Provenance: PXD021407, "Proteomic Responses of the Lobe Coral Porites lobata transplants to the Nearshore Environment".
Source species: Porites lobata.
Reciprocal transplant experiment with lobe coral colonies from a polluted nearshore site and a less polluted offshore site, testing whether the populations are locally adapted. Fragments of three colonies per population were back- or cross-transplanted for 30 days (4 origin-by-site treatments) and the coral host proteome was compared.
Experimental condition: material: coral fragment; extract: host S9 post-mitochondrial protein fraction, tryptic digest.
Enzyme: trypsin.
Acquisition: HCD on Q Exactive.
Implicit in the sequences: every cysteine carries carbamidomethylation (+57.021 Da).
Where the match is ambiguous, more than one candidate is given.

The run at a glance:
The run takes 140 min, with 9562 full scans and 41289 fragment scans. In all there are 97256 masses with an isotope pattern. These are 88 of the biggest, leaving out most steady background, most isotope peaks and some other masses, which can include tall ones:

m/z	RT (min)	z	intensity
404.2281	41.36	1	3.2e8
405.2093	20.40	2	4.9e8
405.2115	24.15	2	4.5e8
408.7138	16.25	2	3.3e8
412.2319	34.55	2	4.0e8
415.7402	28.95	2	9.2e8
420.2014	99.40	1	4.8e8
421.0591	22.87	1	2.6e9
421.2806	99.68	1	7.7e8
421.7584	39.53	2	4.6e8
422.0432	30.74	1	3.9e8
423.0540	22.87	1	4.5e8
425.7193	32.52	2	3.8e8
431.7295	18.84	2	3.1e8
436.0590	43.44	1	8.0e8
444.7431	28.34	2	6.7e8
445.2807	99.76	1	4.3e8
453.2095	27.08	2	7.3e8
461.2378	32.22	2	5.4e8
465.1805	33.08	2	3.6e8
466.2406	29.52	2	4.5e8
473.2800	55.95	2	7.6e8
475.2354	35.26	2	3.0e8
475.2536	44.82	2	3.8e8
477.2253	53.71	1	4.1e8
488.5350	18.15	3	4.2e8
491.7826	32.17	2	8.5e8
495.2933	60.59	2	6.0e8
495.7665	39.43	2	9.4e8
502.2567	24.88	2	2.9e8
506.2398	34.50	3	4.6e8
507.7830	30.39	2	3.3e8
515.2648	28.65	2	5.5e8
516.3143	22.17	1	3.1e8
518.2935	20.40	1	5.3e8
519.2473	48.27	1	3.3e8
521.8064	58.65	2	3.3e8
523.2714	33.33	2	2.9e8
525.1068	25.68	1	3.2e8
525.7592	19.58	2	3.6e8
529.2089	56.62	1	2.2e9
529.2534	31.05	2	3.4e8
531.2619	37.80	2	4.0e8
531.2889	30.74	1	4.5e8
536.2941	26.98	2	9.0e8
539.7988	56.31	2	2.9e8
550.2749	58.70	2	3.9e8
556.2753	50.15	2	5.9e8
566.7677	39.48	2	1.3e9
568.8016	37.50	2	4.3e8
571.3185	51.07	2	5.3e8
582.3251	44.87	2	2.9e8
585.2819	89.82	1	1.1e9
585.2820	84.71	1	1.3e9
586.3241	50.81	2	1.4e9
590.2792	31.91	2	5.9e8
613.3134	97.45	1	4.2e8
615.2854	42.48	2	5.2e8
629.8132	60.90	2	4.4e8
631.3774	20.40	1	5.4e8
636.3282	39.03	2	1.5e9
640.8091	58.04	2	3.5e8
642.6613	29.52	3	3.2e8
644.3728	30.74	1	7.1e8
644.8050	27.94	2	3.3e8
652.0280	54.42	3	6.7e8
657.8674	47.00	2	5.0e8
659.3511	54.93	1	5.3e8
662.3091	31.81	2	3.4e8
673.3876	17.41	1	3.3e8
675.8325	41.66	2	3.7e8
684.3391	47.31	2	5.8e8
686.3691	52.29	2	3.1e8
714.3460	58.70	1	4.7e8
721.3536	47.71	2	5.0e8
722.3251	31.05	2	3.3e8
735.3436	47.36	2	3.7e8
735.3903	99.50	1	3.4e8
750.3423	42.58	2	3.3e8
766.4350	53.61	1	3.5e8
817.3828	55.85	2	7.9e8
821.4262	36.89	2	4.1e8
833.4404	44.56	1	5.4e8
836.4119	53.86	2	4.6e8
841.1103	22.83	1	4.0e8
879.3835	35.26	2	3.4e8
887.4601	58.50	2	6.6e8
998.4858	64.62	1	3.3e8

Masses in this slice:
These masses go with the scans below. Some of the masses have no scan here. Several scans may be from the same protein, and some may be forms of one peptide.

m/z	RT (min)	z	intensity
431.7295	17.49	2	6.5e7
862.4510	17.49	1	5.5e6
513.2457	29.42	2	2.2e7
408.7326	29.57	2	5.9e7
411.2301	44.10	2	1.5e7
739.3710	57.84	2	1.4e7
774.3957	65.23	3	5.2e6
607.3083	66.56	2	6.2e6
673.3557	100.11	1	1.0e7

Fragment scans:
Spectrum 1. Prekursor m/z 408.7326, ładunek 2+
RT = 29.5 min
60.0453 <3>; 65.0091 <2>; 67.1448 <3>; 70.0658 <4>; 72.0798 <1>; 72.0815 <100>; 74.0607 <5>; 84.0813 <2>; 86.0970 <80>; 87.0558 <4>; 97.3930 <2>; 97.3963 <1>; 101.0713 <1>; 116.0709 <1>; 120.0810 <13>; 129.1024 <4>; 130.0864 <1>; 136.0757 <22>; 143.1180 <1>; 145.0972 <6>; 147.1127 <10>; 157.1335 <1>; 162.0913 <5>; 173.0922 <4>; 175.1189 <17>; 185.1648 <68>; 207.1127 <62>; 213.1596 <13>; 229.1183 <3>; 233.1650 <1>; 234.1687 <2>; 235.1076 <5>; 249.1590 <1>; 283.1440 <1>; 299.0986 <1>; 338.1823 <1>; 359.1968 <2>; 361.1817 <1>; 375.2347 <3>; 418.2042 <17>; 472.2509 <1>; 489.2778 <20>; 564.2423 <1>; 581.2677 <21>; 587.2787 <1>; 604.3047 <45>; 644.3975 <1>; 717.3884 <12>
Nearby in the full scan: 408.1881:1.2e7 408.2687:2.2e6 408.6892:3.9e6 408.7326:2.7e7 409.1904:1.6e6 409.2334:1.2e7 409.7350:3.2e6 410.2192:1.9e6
Fragment assignments: 60.05 imm. S, 72.08 imm. V, 86.10 imm. L/I, 87.06 imm. N, 175.12 y1, 185.16 a2, 213.16 b2, 229.12 internal-LD, 359.20 y6++, 375.23 y3, 472.25 y4-NH3, 489.28 y4, 587.28 y5-NH3, 604.30 y5, 717.39 y6
Candidate sequences:
  VLDNSLR - 70%
  VLDNSIR - 25%
The sequence fits with Ile and with Leu.

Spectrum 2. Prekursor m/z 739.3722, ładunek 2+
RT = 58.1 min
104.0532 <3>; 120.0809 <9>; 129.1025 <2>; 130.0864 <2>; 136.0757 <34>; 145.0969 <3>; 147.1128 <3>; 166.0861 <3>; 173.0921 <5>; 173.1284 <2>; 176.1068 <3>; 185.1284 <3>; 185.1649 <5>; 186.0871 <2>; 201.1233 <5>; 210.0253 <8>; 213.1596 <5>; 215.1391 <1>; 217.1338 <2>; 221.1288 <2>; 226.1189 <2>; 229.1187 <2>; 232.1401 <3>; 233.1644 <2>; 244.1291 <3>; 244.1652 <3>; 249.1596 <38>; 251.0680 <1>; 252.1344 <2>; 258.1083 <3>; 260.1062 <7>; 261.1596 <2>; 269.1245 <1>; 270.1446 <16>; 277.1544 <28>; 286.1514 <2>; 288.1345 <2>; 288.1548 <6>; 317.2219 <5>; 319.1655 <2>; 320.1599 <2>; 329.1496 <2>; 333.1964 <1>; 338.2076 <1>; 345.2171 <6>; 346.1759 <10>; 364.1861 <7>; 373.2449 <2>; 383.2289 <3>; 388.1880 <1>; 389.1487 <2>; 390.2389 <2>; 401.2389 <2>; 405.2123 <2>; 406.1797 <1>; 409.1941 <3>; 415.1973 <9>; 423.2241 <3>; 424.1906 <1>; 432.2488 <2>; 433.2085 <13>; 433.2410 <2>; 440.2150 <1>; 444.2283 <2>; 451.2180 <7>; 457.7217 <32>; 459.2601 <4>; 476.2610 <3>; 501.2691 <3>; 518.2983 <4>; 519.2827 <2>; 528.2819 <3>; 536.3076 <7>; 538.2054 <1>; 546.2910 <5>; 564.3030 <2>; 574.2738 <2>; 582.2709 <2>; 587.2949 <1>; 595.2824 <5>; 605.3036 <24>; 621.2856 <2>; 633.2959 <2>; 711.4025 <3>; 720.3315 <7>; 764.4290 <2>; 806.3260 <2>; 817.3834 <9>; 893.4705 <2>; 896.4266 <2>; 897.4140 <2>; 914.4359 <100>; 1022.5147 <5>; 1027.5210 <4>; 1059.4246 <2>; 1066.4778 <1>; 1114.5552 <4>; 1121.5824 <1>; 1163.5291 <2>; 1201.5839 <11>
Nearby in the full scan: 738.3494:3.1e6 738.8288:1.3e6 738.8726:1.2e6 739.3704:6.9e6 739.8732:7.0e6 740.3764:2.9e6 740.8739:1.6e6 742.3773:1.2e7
Fragment assignments: 120.08 imm. F, 136.08 imm. Y, 173.13 internal-LS-CO, 201.12 internal-LS, 249.16 a2, 270.14 internal-LSS-H2O, 277.15 b2, 286.15 internal-ER, 288.15 internal-LSS, 320.16 y3, 346.18 b3-H2O, 364.19 b3, 401.24 internal-LSSL, 409.19 y7++, 423.22 a4, 433.21 b4-H2O, 451.22 b4, 457.72 y8++, 476.26 y4, 536.31 a5, 546.29 b5-H2O, 564.30 b5, 587.29 y5-H2O, 595.28 internal-PPDER, 605.30 y5, 720.33 y6, 817.38 y7, 896.43 y8-H2O, 897.41 y8-NH3, 914.44 y8, 1027.52 y9, 1114.56 y10, 1201.58 y11
Candidate sequences:
  YLSSLPPDERPFG - 99%

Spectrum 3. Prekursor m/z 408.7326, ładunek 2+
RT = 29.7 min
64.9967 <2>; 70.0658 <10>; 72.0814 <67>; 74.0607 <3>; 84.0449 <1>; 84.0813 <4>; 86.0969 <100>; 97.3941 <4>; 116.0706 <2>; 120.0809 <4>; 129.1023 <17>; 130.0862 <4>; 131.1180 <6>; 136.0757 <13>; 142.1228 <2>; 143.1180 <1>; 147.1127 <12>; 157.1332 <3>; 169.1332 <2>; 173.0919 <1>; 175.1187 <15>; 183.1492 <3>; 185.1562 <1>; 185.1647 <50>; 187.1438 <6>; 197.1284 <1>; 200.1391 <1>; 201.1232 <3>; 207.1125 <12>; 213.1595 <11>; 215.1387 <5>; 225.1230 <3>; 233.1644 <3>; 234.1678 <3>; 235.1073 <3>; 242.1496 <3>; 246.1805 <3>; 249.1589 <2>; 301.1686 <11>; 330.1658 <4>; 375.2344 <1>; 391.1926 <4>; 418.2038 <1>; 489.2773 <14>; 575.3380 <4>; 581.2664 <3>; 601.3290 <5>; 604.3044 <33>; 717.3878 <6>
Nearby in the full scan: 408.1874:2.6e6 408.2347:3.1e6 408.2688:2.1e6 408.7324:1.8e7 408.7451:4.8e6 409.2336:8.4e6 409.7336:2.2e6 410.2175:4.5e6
Fragment assignments: 72.08 imm. V, 86.10 imm. L/I, 175.12 y1, 185.16 a2, 201.12 internal-SL, 213.16 b2, 375.23 y3, 489.28 y4, 604.30 y5, 717.39 y6
Candidate sequences:
  VLDNSLR - 70%
  VLDNSIR - 25%
The sequence fits with Ile and with Leu.

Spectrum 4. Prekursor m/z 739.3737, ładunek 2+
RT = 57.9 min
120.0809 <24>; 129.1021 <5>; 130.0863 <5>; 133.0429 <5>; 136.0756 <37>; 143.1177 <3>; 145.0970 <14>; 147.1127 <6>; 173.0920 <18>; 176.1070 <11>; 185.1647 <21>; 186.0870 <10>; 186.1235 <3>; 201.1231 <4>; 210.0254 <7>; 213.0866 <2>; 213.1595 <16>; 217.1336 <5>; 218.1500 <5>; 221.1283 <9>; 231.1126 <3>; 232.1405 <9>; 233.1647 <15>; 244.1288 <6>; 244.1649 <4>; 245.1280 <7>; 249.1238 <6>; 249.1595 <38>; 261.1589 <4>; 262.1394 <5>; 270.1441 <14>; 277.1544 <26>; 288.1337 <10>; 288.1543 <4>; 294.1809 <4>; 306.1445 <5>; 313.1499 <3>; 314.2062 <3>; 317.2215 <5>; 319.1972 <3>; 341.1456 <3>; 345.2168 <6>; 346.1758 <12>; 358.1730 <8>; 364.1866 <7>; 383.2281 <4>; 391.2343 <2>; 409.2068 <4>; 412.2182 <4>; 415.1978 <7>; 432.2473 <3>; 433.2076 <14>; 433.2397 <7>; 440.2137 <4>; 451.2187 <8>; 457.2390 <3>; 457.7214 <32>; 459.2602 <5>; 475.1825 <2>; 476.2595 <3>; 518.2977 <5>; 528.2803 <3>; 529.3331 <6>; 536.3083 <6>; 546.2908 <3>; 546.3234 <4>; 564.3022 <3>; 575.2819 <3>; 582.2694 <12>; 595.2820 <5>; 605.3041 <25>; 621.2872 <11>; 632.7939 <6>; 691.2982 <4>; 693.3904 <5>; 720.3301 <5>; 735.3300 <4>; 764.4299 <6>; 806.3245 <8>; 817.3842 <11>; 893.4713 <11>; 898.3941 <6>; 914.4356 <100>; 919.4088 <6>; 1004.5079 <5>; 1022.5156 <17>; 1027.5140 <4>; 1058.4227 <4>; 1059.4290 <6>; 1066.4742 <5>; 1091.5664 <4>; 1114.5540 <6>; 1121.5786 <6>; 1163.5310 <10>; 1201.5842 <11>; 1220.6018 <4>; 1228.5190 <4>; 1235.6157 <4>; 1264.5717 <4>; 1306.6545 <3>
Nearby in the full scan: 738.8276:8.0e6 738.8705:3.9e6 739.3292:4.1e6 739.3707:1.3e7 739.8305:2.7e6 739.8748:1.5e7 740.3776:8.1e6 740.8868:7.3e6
Same precursor as scan 2 and at about the same time. Recurring here: scan 2's y5, y6, y7, y8, y8++, y9, y10 and y11.
Fragment assignments: 120.08 imm. F, 136.08 imm. Y, 201.12 internal-LS, 213.09 internal-PD, 217.13 internal-PF-CO, 245.13 internal-PF, 249.16 a2, 270.14 internal-LSS-H2O, 277.15 b2, 288.15 internal-LSS, 346.18 b3-H2O, 364.19 b3, 433.21 b4-H2O, 451.22 b4, 457.72 y8++, 476.26 y4, 536.31 a5, 546.29 b5-H2O, 564.30 b5, 595.28 internal-PPDER, 605.30 y5, 720.33 y6, 817.38 y7, 914.44 y8, 1027.51 y9, 1114.55 y10, 1201.58 y11
Candidate sequences:
  YLSSLPPDERPFG - 99%

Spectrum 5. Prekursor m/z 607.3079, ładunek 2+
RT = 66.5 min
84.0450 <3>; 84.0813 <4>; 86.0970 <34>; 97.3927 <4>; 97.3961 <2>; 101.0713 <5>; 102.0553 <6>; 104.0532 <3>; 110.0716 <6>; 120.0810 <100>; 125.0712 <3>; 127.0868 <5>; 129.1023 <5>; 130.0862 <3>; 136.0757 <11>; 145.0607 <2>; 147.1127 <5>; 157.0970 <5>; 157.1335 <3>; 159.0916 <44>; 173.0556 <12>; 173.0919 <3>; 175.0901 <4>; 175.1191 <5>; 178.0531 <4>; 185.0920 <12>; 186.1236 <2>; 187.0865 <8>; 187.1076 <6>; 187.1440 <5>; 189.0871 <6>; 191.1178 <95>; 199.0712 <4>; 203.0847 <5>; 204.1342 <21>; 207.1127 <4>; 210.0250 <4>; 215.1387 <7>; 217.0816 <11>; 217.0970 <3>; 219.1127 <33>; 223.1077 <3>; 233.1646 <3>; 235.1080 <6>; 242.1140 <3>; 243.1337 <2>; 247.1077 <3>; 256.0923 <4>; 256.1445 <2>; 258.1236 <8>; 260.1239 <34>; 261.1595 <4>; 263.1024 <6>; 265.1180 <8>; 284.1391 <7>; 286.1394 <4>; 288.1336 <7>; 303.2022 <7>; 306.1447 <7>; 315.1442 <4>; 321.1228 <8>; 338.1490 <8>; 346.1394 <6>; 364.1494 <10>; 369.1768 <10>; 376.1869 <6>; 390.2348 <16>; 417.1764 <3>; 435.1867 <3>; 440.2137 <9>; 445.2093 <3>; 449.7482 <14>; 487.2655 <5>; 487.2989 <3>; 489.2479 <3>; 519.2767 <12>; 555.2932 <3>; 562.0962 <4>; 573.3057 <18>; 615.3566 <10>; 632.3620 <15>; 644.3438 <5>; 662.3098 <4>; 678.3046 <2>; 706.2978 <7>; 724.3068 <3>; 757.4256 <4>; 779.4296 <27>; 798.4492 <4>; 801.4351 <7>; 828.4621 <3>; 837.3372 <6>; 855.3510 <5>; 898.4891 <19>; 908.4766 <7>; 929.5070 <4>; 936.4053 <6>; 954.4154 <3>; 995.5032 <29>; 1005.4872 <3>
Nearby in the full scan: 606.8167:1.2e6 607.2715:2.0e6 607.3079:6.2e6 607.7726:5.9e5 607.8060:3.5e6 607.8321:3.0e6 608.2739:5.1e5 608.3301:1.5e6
Fragment assignments: 84.05 imm. E-H2O, 84.08 imm. K-NH3, 86.10 imm. L/I, 102.06 imm. E, 120.08 imm. F, 129.10 y1-H2O, 130.09 y1-NH3, 147.11 y1, 157.10 internal-VG, 186.12 y2-H2O, 187.11 y2-NH3, 189.09 internal-SE-CO, 191.12 a2, 199.07 internal-SE-H2O, 204.13 y2, 207.11 internal-FS-CO, 215.14 internal-LE-CO, 217.08 internal-SE, 217.10 internal-FS-H2O, 219.11 b2, 233.16 internal-FL-CO, 235.11 internal-FS, 243.13 internal-LE, 261.16 internal-FL, 288.13 b3-H2O, 303.20 y3, 306.14 b3, 346.14 internal-FSE-H2O, 364.15 internal-FSE, 390.23 y4, 417.18 b4-H2O, 435.19 b4, 489.25 y9-H2O++, 519.28 y5, 632.36 y6, 779.43 y7, 908.48 y8, 995.50 y9
Candidate sequences:
  AFSEFLESVGK - 99%

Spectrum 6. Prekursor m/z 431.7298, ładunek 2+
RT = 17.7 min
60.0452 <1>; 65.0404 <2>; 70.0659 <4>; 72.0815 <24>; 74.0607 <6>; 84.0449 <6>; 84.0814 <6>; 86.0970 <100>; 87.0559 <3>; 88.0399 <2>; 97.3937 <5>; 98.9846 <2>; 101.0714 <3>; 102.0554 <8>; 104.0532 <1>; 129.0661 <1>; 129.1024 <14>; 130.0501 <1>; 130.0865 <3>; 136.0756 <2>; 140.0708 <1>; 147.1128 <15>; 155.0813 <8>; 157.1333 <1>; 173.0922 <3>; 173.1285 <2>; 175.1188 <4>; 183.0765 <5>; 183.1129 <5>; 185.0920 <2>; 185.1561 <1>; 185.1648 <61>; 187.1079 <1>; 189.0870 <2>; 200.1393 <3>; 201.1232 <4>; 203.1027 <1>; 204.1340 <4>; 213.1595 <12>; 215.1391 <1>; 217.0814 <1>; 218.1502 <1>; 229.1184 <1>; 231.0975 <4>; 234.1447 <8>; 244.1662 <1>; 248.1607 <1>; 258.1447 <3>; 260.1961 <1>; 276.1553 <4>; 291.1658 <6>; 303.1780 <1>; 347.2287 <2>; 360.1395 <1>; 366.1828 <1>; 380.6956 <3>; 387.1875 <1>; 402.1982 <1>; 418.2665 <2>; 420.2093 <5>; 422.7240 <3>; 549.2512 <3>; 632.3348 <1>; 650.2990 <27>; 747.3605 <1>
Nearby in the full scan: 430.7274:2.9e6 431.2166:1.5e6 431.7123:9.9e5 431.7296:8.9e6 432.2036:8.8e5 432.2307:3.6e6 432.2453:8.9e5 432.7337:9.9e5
Fragment assignments: 60.05 imm. S, 72.08 imm. V, 74.06 imm. T, 84.04 imm. E-H2O, 84.08 imm. K-NH3, 86.10 imm. L/I, 102.06 imm. E, 129.10 y1-H2O, 130.09 y1-NH3, 147.11 y1, 173.13 internal-VT-CO, 183.11 internal-VT-H2O, 185.16 a2, 187.11 y2-NH3, 189.09 internal-ES-CO, 201.12 internal-VT, 203.10 internal-TE-CO, 204.13 y2, 213.16 b2, 217.08 internal-ES, 231.10 internal-TE, 291.17 y3, 360.14 internal-TEE, 366.18 y7-H2O++, 402.20 y4-H2O, 420.21 y4, 422.72 p-H2O++, 549.25 y5, 650.30 y6
Candidate sequences:
  LVTEESGK - 99%

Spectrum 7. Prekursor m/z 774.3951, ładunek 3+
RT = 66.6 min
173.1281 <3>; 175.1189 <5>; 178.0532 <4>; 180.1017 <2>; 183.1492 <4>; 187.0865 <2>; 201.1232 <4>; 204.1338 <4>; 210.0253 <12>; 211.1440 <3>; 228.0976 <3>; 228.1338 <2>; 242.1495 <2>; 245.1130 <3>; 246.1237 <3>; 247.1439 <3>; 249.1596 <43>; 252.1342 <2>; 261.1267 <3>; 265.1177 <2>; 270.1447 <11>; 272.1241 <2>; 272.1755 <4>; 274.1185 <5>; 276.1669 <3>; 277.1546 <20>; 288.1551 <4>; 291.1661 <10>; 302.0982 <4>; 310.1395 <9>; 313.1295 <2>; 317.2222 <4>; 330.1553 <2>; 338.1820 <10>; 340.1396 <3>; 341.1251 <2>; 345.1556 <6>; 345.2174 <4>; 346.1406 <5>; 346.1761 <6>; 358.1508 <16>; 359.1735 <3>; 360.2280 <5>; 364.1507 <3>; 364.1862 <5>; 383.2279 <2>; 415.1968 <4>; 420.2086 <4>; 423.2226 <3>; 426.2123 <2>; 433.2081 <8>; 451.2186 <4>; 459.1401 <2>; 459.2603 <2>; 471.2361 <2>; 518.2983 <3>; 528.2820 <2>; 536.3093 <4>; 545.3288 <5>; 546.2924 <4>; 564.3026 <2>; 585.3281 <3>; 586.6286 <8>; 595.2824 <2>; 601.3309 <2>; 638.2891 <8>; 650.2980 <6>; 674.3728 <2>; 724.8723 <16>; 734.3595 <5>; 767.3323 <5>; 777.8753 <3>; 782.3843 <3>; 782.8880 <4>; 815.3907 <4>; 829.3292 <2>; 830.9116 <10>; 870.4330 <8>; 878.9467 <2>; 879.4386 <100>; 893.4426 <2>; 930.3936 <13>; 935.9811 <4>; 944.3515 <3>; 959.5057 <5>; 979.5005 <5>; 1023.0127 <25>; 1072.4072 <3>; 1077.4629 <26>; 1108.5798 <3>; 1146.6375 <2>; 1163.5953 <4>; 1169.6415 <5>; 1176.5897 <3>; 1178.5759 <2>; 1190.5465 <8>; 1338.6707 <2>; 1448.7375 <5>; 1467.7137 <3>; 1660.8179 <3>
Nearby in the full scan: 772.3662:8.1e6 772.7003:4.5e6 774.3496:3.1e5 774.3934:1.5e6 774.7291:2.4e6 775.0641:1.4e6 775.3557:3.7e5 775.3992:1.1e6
Compared with scan 4, the neutral mass is about 843.43 Da heavier. Shared peaks include that scan's b2, b3, b4 and b5. Moved by the same mass, divided by the ion's charge: scan 4's y5 to 1448.74 (y13 here), y7 to 1660.82 (y15 here), y8++ to 879.44 (y16++ here).
Fragment assignments: 173.13 internal-LS-CO, 183.15 internal-LP-CO, 201.12 internal-LS, 204.13 y2, 211.14 internal-LP, 249.16 a2, 270.14 internal-LSS-H2O, 277.15 b2, 288.16 internal-LSS, 291.17 y3, 310.14 internal-PPD, 346.18 b3-H2O, 364.19 b3, 420.21 y4, 423.22 a4, 433.21 b4-H2O, 451.22 b4, 536.31 a5, 546.29 b5-H2O, 564.30 b5, 595.28 internal-PPDER, 650.30 y6, 724.87 y13++, 782.38 y14++, 782.89 y14++ 13C, 830.91 y15++, 870.43 y16-H2O++, 879.44 y16++, 935.98 y17++, 979.50 y18++, 1023.01 y19++, 1163.60 y11, 1448.74 y13, 1660.82 y15
Candidate sequences:
  YLSSLPPDERPFGLVTEESGK - 99%

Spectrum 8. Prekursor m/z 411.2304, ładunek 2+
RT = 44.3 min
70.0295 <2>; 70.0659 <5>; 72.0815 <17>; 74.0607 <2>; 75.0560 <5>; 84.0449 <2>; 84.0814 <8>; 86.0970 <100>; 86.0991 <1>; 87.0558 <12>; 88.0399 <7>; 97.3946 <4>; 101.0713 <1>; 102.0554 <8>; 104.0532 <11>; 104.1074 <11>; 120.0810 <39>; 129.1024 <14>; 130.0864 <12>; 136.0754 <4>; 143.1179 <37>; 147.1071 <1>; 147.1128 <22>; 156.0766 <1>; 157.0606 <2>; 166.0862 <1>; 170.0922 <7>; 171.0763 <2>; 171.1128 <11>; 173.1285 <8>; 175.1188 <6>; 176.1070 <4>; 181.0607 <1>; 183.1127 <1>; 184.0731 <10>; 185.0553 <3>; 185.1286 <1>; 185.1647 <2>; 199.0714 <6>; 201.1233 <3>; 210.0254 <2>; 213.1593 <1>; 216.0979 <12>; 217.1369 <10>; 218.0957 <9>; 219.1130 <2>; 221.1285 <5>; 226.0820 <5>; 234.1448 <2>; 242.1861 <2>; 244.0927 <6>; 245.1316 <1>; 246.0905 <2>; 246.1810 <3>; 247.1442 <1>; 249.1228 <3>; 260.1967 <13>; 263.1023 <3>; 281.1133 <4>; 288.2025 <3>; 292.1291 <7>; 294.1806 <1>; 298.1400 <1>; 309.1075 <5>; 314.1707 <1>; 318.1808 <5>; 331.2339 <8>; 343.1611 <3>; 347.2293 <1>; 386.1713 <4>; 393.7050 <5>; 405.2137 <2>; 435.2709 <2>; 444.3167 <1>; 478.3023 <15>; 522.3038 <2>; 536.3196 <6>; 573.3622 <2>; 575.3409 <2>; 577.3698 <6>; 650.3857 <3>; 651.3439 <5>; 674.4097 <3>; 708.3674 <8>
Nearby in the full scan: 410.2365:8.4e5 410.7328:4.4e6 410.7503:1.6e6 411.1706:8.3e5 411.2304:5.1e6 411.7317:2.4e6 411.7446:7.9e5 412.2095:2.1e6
Fragment assignments: 74.06 imm. T, 86.10 imm. L/I, 88.04 imm. D, 120.08 imm. F, 143.12 a2, 171.11 b2, 175.12 y1, 288.20 y2, 435.27 y3, 536.32 y4, 651.34 y5, 708.37 y6
Candidate sequences:
  LGDTFIR - 95%

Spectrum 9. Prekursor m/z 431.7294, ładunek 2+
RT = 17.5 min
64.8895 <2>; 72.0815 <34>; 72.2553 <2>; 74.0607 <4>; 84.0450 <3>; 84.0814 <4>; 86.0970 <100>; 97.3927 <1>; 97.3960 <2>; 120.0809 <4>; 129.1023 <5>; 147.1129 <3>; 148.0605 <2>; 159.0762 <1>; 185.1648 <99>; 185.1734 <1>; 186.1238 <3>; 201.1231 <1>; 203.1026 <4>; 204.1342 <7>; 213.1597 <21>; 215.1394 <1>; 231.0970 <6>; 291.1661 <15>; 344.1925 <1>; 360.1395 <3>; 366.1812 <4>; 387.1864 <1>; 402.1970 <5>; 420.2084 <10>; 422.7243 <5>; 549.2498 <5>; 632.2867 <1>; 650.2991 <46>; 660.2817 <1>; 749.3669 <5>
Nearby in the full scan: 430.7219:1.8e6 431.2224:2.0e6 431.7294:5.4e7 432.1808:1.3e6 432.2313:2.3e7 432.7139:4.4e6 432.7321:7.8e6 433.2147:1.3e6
The same precursor as scan 6 and at about the same time. Recurring here: that scan's b2, y1, y2, y3, y4, y5 and y6.
Fragment assignments: 72.08 imm. V, 74.06 imm. T, 84.05 imm. E-H2O, 84.08 imm. K-NH3, 86.10 imm. L/I, 129.10 y1-H2O, 147.11 y1, 185.16 a2, 186.12 y2-H2O, 201.12 internal-VT, 203.10 internal-TE-CO, 204.13 y2, 213.16 b2, 231.10 internal-TE, 291.17 y3, 360.14 internal-TEE, 366.18 y7-H2O++, 402.20 y4-H2O, 420.21 y4, 422.72 p-H2O++, 549.25 y5, 632.29 y6-H2O, 650.30 y6, 749.37 y7
Candidate sequences:
  LVTEESGK - 99%

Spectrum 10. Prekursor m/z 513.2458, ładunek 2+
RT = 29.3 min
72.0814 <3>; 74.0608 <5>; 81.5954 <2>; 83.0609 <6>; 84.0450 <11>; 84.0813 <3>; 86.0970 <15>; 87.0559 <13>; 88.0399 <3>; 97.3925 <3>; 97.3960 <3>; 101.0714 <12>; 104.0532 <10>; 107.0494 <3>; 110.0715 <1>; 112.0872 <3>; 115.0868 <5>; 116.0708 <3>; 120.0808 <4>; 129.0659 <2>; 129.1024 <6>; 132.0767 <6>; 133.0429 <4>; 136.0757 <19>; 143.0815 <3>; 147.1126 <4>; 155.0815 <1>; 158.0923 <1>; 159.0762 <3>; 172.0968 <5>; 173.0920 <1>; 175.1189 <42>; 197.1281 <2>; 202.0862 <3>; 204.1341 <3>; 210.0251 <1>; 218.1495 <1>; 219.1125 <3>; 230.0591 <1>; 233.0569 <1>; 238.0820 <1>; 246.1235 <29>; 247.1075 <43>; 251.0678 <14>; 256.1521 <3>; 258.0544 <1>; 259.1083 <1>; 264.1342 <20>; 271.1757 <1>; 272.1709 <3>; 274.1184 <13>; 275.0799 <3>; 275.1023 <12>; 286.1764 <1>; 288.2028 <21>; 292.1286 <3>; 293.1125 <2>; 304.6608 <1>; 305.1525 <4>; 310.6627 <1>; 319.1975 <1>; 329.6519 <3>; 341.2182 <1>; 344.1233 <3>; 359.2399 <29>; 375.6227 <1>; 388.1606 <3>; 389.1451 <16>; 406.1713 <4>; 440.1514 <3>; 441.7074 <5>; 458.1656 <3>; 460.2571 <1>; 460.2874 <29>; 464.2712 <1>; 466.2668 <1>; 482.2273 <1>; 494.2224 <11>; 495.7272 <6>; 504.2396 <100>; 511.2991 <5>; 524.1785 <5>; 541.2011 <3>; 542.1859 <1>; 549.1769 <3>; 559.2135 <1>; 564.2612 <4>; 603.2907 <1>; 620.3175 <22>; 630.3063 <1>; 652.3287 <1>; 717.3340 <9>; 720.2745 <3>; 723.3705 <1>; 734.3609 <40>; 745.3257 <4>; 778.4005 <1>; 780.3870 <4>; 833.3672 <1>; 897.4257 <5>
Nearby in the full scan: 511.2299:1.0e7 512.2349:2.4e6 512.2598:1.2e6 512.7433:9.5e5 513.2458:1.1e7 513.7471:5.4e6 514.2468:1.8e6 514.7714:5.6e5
Fragment assignments: 74.06 imm. T, 84.05 imm. Q-NH3, 86.10 imm. L/I, 87.06 imm. N, 101.07 a1, 112.09 imm. R-NH3, 133.04 imm. C(cam), 136.08 imm. Y, 155.08 internal-TA-H2O, 158.09 y1-NH3, 173.09 internal-TA, 175.12 y1, 264.13 a2, 271.18 y2-NH3, 274.12 b2-H2O, 275.08 internal-NC, 275.10 b2-NH3, 286.18 internal-TAL, 288.20 y2, 292.13 b2, 310.66 y5++, 359.24 y3, 388.16 b3-H2O, 389.15 b3-NH3, 406.17 b3, 460.29 y4, 504.24 p-H2O++, 549.18 b4-NH3, 603.29 y5-NH3, 620.32 y5, 717.33 y6-NH3, 720.27 b6-H2O, 734.36 y6, 833.37 b7-H2O, 897.43 y7
Candidate sequences:
  QYNCTALR - 99%

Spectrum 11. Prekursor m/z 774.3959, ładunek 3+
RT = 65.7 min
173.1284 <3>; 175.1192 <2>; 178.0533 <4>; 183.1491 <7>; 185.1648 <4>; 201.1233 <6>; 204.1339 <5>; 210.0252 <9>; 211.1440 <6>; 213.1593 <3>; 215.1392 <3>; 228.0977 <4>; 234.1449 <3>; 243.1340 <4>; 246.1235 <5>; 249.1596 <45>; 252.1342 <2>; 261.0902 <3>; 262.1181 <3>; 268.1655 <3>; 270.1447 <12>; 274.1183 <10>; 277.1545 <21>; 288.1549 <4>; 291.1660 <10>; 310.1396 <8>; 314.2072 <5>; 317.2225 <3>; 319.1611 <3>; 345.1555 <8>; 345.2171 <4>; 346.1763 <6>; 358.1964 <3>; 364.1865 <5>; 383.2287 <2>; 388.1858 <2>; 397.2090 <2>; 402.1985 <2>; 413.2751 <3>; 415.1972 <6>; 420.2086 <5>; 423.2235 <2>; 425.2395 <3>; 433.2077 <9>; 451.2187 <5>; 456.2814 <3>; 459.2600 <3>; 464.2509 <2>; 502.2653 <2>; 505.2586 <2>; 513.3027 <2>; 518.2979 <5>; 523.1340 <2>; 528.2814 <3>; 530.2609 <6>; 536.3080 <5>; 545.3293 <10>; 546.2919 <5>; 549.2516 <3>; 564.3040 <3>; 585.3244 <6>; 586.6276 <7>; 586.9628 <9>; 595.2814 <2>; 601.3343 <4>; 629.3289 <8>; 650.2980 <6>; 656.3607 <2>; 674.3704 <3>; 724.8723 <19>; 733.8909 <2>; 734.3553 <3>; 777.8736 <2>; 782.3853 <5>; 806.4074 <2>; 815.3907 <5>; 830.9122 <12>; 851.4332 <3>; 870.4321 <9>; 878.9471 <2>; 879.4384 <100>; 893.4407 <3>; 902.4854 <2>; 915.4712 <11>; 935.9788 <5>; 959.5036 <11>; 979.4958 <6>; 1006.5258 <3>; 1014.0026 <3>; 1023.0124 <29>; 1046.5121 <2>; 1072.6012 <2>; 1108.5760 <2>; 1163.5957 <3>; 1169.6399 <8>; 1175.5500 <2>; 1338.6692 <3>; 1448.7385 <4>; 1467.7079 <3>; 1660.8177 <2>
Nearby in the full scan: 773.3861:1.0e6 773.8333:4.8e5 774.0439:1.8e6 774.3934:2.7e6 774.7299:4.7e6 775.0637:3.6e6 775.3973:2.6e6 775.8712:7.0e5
Same precursor as scan 7. Shared peaks include scan 7's y13++, y14++, y15, y15++, y16++, y17++, y18++ and y19++.
Fragment assignments: 173.13 internal-LS-CO, 183.15 internal-LP-CO, 185.16 internal-LV-CO, 201.12 internal-LS, 204.13 y2, 211.14 internal-LP, 213.16 internal-LV, 249.16 a2, 270.14 internal-LSS-H2O, 277.15 b2, 288.15 internal-LSS, 291.17 y3, 310.14 internal-PPD, 314.21 internal-LVT, 346.18 b3-H2O, 364.19 b3, 402.20 y4-H2O, 420.21 y4, 423.22 a4, 433.21 b4-H2O, 451.22 b4, 536.31 a5, 546.29 b5-H2O, 549.25 y5, 564.30 b5, 595.28 internal-PPDER, 650.30 y6, 724.87 y13++, 782.39 y14++, 830.91 y15++, 870.43 y16-H2O++, 879.44 y16++, 935.98 y17++, 979.50 y18++, 1014.00 y19-H2O++, 1023.01 y19++, 1163.60 y11, 1448.74 y13, 1660.82 y15
Candidate sequences:
  YLSSLPPDERPFGLVTEESGK - 99%

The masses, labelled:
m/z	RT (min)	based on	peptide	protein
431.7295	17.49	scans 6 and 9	LVTEESGK	EF-hand domain-containing protein (A0ABN8PLS8)
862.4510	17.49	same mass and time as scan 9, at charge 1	LVTEESGK	EF-hand domain-containing protein (A0ABN8PLS8)
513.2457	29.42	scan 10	QYNCTALR	EF-hand domain-containing protein (A0ABN8PLS8)
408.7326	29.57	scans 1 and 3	VLDNSLR (I or L uncertain)	EF-hand domain-containing protein (A0ABN8PLS8)
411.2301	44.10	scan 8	LGDTFIR	EF-hand domain-containing protein (A0ABN8PLS8)
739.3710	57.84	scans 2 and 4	YLSSLPPDERPFG	EF-hand domain-containing protein (A0ABN8PLS8)
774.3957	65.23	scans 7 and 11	YLSSLPPDERPFGLVTEESGK	EF-hand domain-containing protein (A0ABN8PLS8)
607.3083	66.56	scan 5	AFSEFLESVGK	EF-hand domain-containing protein (A0ABN8PLS8)
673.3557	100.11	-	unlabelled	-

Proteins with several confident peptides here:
- Scans 1, 2, 3, 4, 5, 6, 7, 8, 9, 10 and 11: 7 peptides of EF-hand domain-containing protein (PLOB_00045306, A0ABN8PLS8). These scans cover residues 35-41, 82-88, 102-112, 202-222 and 309-316 of its 1122 residues.